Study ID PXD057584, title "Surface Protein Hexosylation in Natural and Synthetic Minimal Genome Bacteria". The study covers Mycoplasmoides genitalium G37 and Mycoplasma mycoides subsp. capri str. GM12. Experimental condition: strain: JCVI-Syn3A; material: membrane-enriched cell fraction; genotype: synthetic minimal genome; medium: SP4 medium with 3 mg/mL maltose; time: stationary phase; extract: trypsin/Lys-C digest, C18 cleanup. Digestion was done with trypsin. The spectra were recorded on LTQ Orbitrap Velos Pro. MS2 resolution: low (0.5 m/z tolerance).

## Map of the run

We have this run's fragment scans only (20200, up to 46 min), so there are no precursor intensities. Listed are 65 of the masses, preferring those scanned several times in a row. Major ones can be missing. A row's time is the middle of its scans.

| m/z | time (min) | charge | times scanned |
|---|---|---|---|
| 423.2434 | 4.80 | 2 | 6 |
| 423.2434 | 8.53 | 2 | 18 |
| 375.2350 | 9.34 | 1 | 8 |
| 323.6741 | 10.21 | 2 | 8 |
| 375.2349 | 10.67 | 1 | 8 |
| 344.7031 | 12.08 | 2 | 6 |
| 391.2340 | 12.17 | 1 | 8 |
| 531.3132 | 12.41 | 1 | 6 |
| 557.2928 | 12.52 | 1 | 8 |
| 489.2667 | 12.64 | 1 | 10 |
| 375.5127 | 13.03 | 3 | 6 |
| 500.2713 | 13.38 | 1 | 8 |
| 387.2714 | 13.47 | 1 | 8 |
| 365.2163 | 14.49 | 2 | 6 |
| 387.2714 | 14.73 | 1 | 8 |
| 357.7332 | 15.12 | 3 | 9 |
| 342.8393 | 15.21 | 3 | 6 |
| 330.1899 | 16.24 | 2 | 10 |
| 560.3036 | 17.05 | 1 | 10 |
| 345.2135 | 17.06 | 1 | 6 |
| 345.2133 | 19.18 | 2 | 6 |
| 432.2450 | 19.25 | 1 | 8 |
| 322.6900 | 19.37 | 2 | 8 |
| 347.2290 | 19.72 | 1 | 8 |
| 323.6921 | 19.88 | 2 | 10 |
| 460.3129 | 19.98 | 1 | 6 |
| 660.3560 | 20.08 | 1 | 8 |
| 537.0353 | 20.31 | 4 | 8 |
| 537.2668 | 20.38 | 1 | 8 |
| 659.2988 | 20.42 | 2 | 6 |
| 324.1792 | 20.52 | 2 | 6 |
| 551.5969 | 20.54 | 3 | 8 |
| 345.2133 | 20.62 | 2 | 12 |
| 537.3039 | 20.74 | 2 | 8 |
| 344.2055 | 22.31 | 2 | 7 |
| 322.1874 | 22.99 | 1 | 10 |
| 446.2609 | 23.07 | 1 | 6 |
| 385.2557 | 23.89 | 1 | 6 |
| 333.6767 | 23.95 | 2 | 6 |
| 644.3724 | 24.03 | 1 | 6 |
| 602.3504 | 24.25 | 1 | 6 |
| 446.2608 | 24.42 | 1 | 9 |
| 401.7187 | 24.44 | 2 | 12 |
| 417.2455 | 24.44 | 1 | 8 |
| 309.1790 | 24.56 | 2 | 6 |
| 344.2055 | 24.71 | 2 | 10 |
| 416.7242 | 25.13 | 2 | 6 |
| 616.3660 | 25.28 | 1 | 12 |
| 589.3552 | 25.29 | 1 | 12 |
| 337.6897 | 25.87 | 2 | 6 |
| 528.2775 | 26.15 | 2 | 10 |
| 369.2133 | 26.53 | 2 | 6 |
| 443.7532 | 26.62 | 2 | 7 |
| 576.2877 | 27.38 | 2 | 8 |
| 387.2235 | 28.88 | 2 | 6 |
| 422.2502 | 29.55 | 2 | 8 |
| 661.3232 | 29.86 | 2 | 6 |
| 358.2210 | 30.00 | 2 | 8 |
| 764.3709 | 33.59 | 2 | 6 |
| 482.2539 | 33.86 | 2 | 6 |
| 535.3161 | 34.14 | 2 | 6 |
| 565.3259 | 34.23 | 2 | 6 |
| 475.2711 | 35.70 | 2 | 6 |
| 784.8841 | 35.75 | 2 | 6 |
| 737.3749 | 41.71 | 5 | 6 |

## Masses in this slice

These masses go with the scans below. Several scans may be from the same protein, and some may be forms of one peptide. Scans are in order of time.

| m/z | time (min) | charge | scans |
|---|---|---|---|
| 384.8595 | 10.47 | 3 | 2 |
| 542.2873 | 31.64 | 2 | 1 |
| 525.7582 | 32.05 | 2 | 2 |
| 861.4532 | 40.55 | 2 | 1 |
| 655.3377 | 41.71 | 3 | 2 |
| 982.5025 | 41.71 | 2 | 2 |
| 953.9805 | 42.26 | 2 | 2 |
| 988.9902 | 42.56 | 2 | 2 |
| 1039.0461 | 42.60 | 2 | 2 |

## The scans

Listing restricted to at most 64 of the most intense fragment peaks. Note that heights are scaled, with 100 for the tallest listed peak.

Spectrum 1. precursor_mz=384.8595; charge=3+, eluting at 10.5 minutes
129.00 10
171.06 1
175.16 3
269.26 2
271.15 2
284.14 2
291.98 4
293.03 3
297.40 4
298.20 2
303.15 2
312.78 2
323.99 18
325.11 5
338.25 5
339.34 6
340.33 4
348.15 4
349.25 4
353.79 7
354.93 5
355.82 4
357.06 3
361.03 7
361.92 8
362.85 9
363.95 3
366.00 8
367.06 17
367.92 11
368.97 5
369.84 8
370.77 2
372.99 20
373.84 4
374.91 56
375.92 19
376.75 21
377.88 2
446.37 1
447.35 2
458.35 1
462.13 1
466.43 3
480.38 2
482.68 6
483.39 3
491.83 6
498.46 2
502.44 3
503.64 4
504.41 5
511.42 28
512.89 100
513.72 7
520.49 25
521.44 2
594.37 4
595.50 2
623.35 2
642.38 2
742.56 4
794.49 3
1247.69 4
ID: not identified

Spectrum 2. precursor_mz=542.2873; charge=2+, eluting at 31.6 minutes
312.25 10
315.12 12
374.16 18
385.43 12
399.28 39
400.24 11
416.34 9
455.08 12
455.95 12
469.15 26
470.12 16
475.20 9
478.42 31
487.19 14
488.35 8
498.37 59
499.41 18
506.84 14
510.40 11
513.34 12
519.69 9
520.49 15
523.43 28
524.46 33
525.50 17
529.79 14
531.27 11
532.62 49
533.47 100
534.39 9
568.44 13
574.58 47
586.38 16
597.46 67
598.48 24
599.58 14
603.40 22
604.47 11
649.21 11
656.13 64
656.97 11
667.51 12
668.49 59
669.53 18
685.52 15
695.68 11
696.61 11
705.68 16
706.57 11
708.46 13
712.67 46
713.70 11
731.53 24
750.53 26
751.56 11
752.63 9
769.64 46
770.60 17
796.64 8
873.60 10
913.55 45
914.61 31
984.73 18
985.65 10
ID: AGWTAVVSHR
Match confidence: confident
From: Enolase (eno, Q6MTZ2, Mycoplasma mycoides)
Peaks accounted for: 312.25 = y2, 399.28 = y3, 498.37 = y4, 597.46 = y5, 668.49 = y6, 769.64 = y7, 385.43 = y7++, 478.42 = y8++, 506.84 = y9++, 315.12 = b3, 416.34 = b4, 586.38 = b6, 685.52 = b7, 568.44 = b6-H2O, 667.51 = b7-H2O, 533.47 = precursor-H2O++, 400.24 = y3 isotope, 499.41 = y4 isotope, 598.48 = y5 isotope, 669.53 = y6 isotope, 770.60 = y7 isotope

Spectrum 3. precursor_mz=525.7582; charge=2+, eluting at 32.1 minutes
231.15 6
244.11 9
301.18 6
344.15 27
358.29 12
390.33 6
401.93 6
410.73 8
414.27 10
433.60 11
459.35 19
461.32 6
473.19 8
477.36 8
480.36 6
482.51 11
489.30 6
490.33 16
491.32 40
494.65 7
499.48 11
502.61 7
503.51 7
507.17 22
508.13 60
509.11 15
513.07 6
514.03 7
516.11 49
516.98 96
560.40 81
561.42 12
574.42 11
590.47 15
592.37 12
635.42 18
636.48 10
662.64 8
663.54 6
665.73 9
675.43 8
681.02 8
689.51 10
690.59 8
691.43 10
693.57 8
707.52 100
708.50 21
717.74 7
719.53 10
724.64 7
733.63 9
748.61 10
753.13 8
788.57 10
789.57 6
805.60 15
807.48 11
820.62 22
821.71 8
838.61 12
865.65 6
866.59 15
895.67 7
ID: DDLFTTNPK
Match confidence: confident
From: Enolase (eno, Q6MTZ2, Mycoplasma mycoides)
Peaks accounted for: 358.29 = y3, 459.35 = y4, 560.40 = y5, 707.52 = y6, 820.62 = y7, 231.15 = b2, 344.15 = b3, 491.32 = b4, 592.37 = b5, 807.48 = b7, 401.93 = y7-H2O++, 574.42 = b5-H2O, 675.43 = b6-H2O, 516.98 = precursor-H2O++, 561.42 = y5 isotope, 708.50 = y6 isotope, 821.71 = y7 isotope

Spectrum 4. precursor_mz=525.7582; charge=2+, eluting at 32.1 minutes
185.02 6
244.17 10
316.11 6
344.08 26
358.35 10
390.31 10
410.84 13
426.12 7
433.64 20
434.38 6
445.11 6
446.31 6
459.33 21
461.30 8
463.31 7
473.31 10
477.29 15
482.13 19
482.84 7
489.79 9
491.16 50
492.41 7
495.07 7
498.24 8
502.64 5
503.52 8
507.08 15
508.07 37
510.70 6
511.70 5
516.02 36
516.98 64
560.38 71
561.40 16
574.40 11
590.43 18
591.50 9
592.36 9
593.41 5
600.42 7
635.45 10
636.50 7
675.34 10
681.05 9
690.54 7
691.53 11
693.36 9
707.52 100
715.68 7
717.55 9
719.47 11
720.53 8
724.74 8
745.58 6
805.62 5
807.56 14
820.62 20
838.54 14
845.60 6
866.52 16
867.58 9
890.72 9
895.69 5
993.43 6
Same precursor as scan 3 and at about the same time. The peaks in common include scan 3's b4, b5, b7, y3, y4, y5, y6 and y7.
ID: DDLFTTNPK
Match confidence: confident
From: Enolase (eno, Q6MTZ2, Mycoplasma mycoides)
Peaks accounted for: 244.17 = y2, 358.35 = y3, 459.33 = y4, 560.38 = y5, 707.52 = y6, 820.62 = y7, 410.84 = y7++, 344.08 = b3, 491.16 = b4, 592.36 = b5, 693.36 = b6, 807.56 = b7, 690.54 = y6-NH3, 473.31 = b4-H2O, 574.40 = b5-H2O, 675.34 = b6-H2O, 316.11 = a3, 463.31 = a4, 516.98 = precursor-H2O++, 561.40 = y5 isotope

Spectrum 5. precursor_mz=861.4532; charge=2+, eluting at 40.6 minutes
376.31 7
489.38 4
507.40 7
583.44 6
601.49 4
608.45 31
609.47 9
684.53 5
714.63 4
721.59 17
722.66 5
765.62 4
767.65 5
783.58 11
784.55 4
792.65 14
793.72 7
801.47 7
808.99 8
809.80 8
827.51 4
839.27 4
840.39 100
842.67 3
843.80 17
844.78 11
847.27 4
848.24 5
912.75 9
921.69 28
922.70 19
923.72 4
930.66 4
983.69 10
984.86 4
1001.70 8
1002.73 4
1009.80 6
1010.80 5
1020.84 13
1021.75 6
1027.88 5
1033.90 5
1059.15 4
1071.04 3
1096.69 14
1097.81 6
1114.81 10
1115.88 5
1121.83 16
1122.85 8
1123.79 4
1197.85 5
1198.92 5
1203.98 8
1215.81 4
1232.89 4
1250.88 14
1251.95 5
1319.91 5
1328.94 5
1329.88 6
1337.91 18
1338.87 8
ID: IGTLSETVEAITMTQK
Match confidence: confident
From: Enolase (eno, Q6MTZ2, Mycoplasma mycoides)
Peaks accounted for: 376.31 = y3, 507.40 = y4, 608.45 = y5, 721.59 = y6, 792.65 = y7, 921.69 = y8, 1020.84 = y9, 1121.83 = y10, 1250.88 = y11, 1337.91 = y12, 601.49 = b6, 930.66 = b9, 1001.70 = b10, 1114.81 = b11, 1215.81 = b12, 489.38 = y4-H2O, 1232.89 = y11-H2O, 1319.91 = y12-H2O, 583.44 = b6-H2O, 684.53 = b7-H2O, 783.58 = b8-H2O, 912.75 = b9-H2O, 983.69 = b10-H2O, 1096.69 = b11-H2O, 1197.85 = b12-H2O, 1328.94 = b13-H2O, 609.47 = y5 isotope, 722.66 = y6 isotope, 784.55 = b8-H2O isotope, 793.72 = y7 isotope, 922.70 = y8 isotope, 984.86 = b10-H2O isotope, 1021.75 = y9 isotope, 1097.81 = b11-H2O isotope, 1115.88 = b11 isotope, 1122.85 = y10 isotope, 1198.92 = b12-H2O isotope, 1251.95 = y11 isotope, 1338.87 = y12 isotope

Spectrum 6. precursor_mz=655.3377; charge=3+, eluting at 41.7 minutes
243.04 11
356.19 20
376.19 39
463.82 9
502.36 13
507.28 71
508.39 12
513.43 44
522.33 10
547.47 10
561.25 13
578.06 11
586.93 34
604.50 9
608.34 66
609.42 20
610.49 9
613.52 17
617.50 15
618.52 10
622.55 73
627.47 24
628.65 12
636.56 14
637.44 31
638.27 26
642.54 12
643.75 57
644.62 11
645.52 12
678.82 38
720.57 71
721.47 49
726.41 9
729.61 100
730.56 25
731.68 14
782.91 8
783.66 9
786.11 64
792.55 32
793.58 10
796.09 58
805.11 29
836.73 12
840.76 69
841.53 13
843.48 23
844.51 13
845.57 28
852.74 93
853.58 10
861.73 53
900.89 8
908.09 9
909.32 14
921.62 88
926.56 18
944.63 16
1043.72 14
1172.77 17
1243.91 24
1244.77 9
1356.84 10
Relative to scan 5, this peptide measures about 242.10 Da heavier. The peaks in common include scan 5's y3, y4, y5, y7 and y8. Shifted by that mass: that scan's b6 to 843.48 (b8 here), b9 to 1172.77 (b11 here), b11 to 1356.84 (b13 here).
ID: NQIGTLSETVEAITMTQK
Match confidence: confident
From: Enolase (eno, Q6MTZ2, Mycoplasma mycoides)
Peaks accounted for: 376.19 = y3, 507.28 = y4, 608.34 = y5, 792.55 = y7, 921.62 = y8, 561.25 = y10++, 805.11 = y15++, 861.73 = y16++, 243.04 = b2, 356.19 = b3, 627.47 = b6, 843.48 = b8, 944.63 = b9, 1043.72 = b10, 522.33 = b10++, 1172.77 = b11, 586.93 = b11++, 622.55 = b12++, 1356.84 = b13, 678.82 = b13++, 729.61 = b14++, 845.57 = b16++, 926.56 = b9-H2O, 463.82 = b9-H2O++, 513.43 = b10-H2O++, 578.06 = b11-H2O++, 613.52 = b12-H2O++, 720.57 = b14-H2O++, 786.11 = b15-H2O++, 836.73 = b16-H2O++, 508.39 = y4 isotope, 628.65 = b6 isotope, 793.58 = y7 isotope, 844.51 = b8 isotope

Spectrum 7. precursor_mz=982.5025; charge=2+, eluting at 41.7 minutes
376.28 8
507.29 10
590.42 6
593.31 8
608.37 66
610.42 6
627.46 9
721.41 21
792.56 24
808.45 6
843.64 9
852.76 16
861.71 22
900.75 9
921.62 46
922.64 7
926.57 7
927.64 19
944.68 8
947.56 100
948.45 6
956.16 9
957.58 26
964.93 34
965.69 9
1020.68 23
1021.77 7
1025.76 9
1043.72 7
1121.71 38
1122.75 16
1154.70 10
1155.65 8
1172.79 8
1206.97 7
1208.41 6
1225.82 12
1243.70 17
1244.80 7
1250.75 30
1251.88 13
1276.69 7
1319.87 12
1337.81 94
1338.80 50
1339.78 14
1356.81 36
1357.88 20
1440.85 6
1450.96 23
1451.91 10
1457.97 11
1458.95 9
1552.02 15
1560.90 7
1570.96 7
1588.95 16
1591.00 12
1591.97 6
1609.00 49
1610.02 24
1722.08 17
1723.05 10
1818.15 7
Same neutral mass as scan 6, at another charge and at about the same time. Shared peaks include scan 6's b11, b13, y3, y4, y5, y7, y8 and y16++.
ID: NQIGTLSETVEAITMTQK
Match confidence: confident
From: Enolase (eno, Q6MTZ2, Mycoplasma mycoides)
Peaks accounted for: 376.28 = y3, 507.29 = y4, 608.37 = y5, 721.41 = y6, 792.56 = y7, 921.62 = y8, 1020.68 = y9, 1121.71 = y10, 1250.75 = y11, 1337.81 = y12, 1450.96 = y13, 1552.02 = y14, 1609.00 = y15, 1722.08 = y16, 861.71 = y16++, 627.46 = b6, 843.64 = b8, 944.68 = b9, 1043.72 = b10, 1172.79 = b11, 1243.70 = b12, 1356.81 = b13, 1457.97 = b14, 1588.95 = b15, 1818.15 = b17, 590.42 = y5-H2O, 1319.87 = y12-H2O, 1591.00 = y15-H2O, 852.76 = y16-H2O++, 610.42 = b6-NH3, 926.57 = b9-H2O, 927.64 = b9-NH3, 1154.70 = b11-H2O, 1225.82 = b12-H2O, 1440.85 = b14-NH3, 1570.96 = b15-H2O, 1560.90 = a15, 922.64 = y8 isotope, 1021.77 = y9 isotope, 1122.75 = y10 isotope, 1244.80 = b12 isotope, 1251.88 = y11 isotope, 1338.80 = y12 isotope, 1357.88 = b13 isotope, 1451.91 = y13 isotope, 1458.95 = b14 isotope, 1610.02 = y15 isotope, 1723.05 = y16 isotope

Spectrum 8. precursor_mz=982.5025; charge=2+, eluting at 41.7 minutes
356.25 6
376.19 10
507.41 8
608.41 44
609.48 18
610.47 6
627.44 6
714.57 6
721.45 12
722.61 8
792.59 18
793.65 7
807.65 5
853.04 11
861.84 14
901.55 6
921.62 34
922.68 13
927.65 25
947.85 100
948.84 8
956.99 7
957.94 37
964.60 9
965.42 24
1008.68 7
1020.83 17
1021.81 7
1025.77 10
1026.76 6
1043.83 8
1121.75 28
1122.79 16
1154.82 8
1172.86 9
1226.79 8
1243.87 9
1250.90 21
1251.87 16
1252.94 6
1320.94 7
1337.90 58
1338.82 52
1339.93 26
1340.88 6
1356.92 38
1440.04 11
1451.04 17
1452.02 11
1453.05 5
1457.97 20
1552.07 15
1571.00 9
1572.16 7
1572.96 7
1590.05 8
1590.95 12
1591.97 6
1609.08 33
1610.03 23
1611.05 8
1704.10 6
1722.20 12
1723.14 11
The same precursor as scan 7 and at about the same time. Shared peaks include that scan's y10, y11, y12, y13, y14, y15, y16 and y16++.
ID: NQIGTLSETVEAITMTQK
Match confidence: confident
From: Enolase (eno, Q6MTZ2, Mycoplasma mycoides)
Peaks accounted for: 376.19 = y3, 507.41 = y4, 608.41 = y5, 721.45 = y6, 792.59 = y7, 921.62 = y8, 1020.83 = y9, 1121.75 = y10, 1250.90 = y11, 1337.90 = y12, 1451.04 = y13, 1552.07 = y14, 1609.08 = y15, 1722.20 = y16, 861.84 = y16++, 356.25 = b3, 627.44 = b6, 714.57 = b7, 1043.83 = b10, 1172.86 = b11, 1243.87 = b12, 1356.92 = b13, 1457.97 = b14, 1320.94 = y12-NH3, 1590.95 = y15-H2O, 1704.10 = y16-H2O, 927.65 = b9-NH3, 1025.77 = b10-H2O, 1154.82 = b11-H2O, 1226.79 = b12-NH3, 1440.04 = b14-H2O, 1571.00 = b15-H2O, 793.65 = y7 isotope, 922.68 = y8 isotope, 1021.81 = y9 isotope, 1122.79 = y10 isotope, 1251.87 = y11 isotope, 1338.82 = y12 isotope, 1452.02 = y13 isotope, 1572.16 = b15-H2O isotope, 1610.03 = y15 isotope, 1723.14 = y16 isotope

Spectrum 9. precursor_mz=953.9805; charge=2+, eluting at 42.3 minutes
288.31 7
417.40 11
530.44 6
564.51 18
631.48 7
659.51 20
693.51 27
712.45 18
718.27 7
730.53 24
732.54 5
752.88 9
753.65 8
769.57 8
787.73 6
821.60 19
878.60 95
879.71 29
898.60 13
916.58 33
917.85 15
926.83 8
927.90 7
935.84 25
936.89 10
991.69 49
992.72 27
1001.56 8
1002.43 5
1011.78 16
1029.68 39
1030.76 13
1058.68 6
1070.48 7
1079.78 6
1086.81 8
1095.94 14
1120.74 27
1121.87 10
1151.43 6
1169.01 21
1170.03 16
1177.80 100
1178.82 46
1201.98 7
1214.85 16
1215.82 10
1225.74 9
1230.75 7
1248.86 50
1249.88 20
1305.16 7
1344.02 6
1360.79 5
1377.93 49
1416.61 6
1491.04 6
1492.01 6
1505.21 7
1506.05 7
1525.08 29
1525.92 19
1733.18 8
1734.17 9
ID: APTIFEAGELGQEFEIR
Match confidence: confident
From: GTPase Obg (obg, Q6MTG9, Mycoplasma mycoides)
Peaks accounted for: 288.31 = y2, 417.40 = y3, 564.51 = y4, 693.51 = y5, 821.60 = y6, 878.60 = y7, 991.69 = y8, 1120.74 = y9, 1177.80 = y10, 1248.86 = y11, 1377.93 = y12, 1525.08 = y13, 530.44 = b5, 659.51 = b6, 730.53 = b7, 787.73 = b8, 916.58 = b9, 1029.68 = b10, 1086.81 = b11, 1214.85 = b12, 1491.04 = b14, 1230.75 = y11-H2O, 1360.79 = y12-NH3, 712.45 = b7-H2O, 769.57 = b8-H2O, 898.60 = b9-H2O, 1011.78 = b10-H2O, 631.48 = a6, 1058.68 = a11, 879.71 = y7 isotope, 992.72 = y8 isotope, 1030.76 = b10 isotope, 1121.87 = y9 isotope, 1178.82 = y10 isotope, 1215.82 = b12 isotope, 1249.88 = y11 isotope, 1492.01 = b14 isotope, 1525.92 = y13 isotope

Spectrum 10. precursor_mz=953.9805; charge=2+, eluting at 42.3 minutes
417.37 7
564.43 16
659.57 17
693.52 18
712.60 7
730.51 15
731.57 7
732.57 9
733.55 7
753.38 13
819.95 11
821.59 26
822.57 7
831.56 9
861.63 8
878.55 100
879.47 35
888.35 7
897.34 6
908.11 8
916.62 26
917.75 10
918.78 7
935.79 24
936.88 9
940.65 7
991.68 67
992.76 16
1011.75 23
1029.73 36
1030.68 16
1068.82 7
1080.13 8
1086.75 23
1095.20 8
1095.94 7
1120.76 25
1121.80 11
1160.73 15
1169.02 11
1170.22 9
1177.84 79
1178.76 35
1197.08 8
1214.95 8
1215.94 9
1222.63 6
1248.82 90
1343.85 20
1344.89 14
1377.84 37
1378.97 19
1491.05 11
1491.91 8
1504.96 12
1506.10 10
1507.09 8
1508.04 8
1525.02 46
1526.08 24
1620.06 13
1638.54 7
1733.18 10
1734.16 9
The same precursor as scan 9 and at about the same time. Recurring here: that scan's y6, y7, y8, y9, y10, y11, y12 and y13.
ID: APTIFEAGELGQEFEIR
Match confidence: confident
From: GTPase Obg (obg, Q6MTG9, Mycoplasma mycoides)
Peaks accounted for: 417.37 = y3, 564.43 = y4, 693.52 = y5, 821.59 = y6, 878.55 = y7, 991.68 = y8, 1120.76 = y9, 1177.84 = y10, 1248.82 = y11, 1377.84 = y12, 1525.02 = y13, 659.57 = b6, 730.51 = b7, 916.62 = b9, 1029.73 = b10, 1086.75 = b11, 1214.95 = b12, 1343.85 = b13, 861.63 = y7-NH3, 1160.73 = y10-NH3, 712.60 = b7-H2O, 1011.75 = b10-H2O, 1068.82 = b11-H2O, 1620.06 = b15 or y14-H2O, 731.57 = b7 isotope, 822.57 = y6 isotope, 879.47 = y7 isotope, 917.75 = b9 isotope, 992.76 = y8 isotope, 1030.68 = b10 isotope, 1121.80 = y9 isotope, 1178.76 = y10 isotope, 1344.89 = b13 isotope, 1378.97 = y12 isotope, 1526.08 = y13 isotope

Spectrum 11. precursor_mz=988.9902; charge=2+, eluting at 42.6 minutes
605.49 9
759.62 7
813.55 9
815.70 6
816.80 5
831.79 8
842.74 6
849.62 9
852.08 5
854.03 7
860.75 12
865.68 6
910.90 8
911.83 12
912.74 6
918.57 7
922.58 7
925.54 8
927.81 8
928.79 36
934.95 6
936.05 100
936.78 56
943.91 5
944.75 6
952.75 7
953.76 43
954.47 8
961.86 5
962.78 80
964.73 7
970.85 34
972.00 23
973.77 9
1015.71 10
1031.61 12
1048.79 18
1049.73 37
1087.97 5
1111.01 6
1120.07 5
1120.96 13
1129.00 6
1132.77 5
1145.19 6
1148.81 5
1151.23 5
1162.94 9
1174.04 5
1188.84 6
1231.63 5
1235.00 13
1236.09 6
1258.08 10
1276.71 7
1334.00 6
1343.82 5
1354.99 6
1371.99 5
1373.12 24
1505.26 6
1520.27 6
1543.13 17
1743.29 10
ID: LVDNYPIISIEDGLAETD
Match confidence: confident
From: Enolase (eno, Q6MTZ2, Mycoplasma mycoides)
Peaks accounted for: 849.62 = y8, 962.78 = y9, 1049.73 = y10, 1162.94 = y11, 815.70 = b7, 928.79 = b8, 1015.71 = b9, 1129.00 = b10, 1258.08 = b11, 1543.13 = b14, 1743.29 = b16, 944.75 = y9-H2O, 1031.61 = y10-H2O, 910.90 = b8-H2O, 911.83 = b8-NH3, 1111.01 = b10-H2O, 605.49 = y6 or b5, 1373.12 = y13 or b12, 912.74 = b8-NH3 isotope

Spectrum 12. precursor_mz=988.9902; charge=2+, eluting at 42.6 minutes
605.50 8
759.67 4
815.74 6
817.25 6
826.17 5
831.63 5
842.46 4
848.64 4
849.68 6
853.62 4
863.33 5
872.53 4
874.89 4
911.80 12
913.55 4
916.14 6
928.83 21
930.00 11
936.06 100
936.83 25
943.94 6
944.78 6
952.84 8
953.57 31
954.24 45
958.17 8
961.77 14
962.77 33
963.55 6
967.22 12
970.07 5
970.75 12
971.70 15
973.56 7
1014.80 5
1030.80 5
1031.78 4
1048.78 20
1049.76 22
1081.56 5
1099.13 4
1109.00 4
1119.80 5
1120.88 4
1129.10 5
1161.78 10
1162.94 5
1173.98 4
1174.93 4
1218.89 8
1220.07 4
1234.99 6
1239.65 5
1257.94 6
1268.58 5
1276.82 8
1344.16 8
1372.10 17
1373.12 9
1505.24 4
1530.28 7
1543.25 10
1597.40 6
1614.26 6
Same precursor as scan 11 and at about the same time. The peaks in common include scan 11's b7, b8, b10, b14, y8, y9 and y10.
ID: LVDNYPIISIEDGLAETD
Match confidence: confident
From: Enolase (eno, Q6MTZ2, Mycoplasma mycoides)
Peaks accounted for: 849.68 = y8, 962.77 = y9, 1049.76 = y10, 815.74 = b7, 928.83 = b8, 1129.10 = b10, 1543.25 = b14, 1614.26 = b15, 831.63 = y8-H2O, 911.80 = b8-NH3, 605.50 = y6 or b5, 930.00 = b8 isotope

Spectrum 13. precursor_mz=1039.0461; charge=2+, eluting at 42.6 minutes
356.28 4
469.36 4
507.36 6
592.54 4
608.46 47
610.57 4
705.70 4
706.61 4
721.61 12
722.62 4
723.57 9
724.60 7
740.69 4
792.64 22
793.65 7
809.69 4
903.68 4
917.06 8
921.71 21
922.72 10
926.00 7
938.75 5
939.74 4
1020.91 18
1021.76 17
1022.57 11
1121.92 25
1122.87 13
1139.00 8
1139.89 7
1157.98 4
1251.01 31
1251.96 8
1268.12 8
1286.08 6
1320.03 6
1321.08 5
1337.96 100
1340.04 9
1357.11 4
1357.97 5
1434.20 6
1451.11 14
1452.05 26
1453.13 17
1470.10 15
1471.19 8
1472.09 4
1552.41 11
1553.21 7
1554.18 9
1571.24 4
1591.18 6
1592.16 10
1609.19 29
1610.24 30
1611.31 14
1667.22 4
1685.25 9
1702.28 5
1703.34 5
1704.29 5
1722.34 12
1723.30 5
Against scan 6, this peptide measures about 113.09 Da heavier. Shared peaks include that scan's y4, y5, y7 and y8. Moved by the same mass: scan 6's b6 to 740.69 (b7 here), b11 to 1286.08 (b12 here), b13 to 1470.10 (b14 here).
ID: LNQIGTLSETVEAITMTQK
Match confidence: confident
From: Enolase (eno, Q6MTZ2, Mycoplasma mycoides)
Peaks accounted for: 507.36 = y4, 608.46 = y5, 721.61 = y6, 792.64 = y7, 921.71 = y8, 1020.91 = y9, 1121.92 = y10, 1251.01 = y11, 1337.96 = y12, 1451.11 = y13, 1609.19 = y15, 1722.34 = y16, 740.69 = b7, 1286.08 = b12, 1357.11 = b13, 1470.10 = b14, 1571.24 = b15, 1702.28 = b16, 903.68 = y8-H2O, 1320.03 = y12-H2O, 1591.18 = y15-H2O, 1592.16 = y15-NH3, 610.57 = b6-NH3, 723.57 = b7-NH3, 809.69 = b8-H2O, 938.75 = b9-H2O, 1139.00 = b11-H2O, 1268.12 = b12-H2O, 1340.04 = b13-NH3, 1452.05 = b14-H2O, 1554.18 = b15-NH3, 1685.25 = b16-NH3, 793.65 = y7 isotope, 922.72 = y8 isotope, 1122.87 = y10 isotope, 1251.96 = y11 isotope, 1471.19 = b14 isotope, 1610.24 = y15 isotope, 1703.34 = b16 isotope, 1723.30 = y16 isotope

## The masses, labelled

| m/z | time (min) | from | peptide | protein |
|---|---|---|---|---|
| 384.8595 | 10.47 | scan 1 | unknown | - |
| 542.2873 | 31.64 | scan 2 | AGWTAVVSHR | eno |
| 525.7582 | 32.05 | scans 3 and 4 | DDLFTTNPK | eno |
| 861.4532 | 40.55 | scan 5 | IGTLSETVEAITMTQK | eno |
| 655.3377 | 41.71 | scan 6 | NQIGTLSETVEAITMTQK | eno |
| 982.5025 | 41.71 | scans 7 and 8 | NQIGTLSETVEAITMTQK | eno |
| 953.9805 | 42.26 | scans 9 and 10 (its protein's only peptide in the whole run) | APTIFEAGELGQEFEIR | obg (rests on one peptide) |
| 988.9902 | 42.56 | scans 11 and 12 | LVDNYPIISIEDGLAETD | eno |
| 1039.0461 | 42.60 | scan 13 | LNQIGTLSETVEAITMTQK | eno |

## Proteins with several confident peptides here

- Scans 2, 3, 4, 5, 6, 7, 8, 11, 12 and 13: 6 peptides of Enolase (eno, Q6MTZ2, Mycoplasma mycoides). These scans cover residues 298-315, 335-343 and 361-389 of its 451 residues.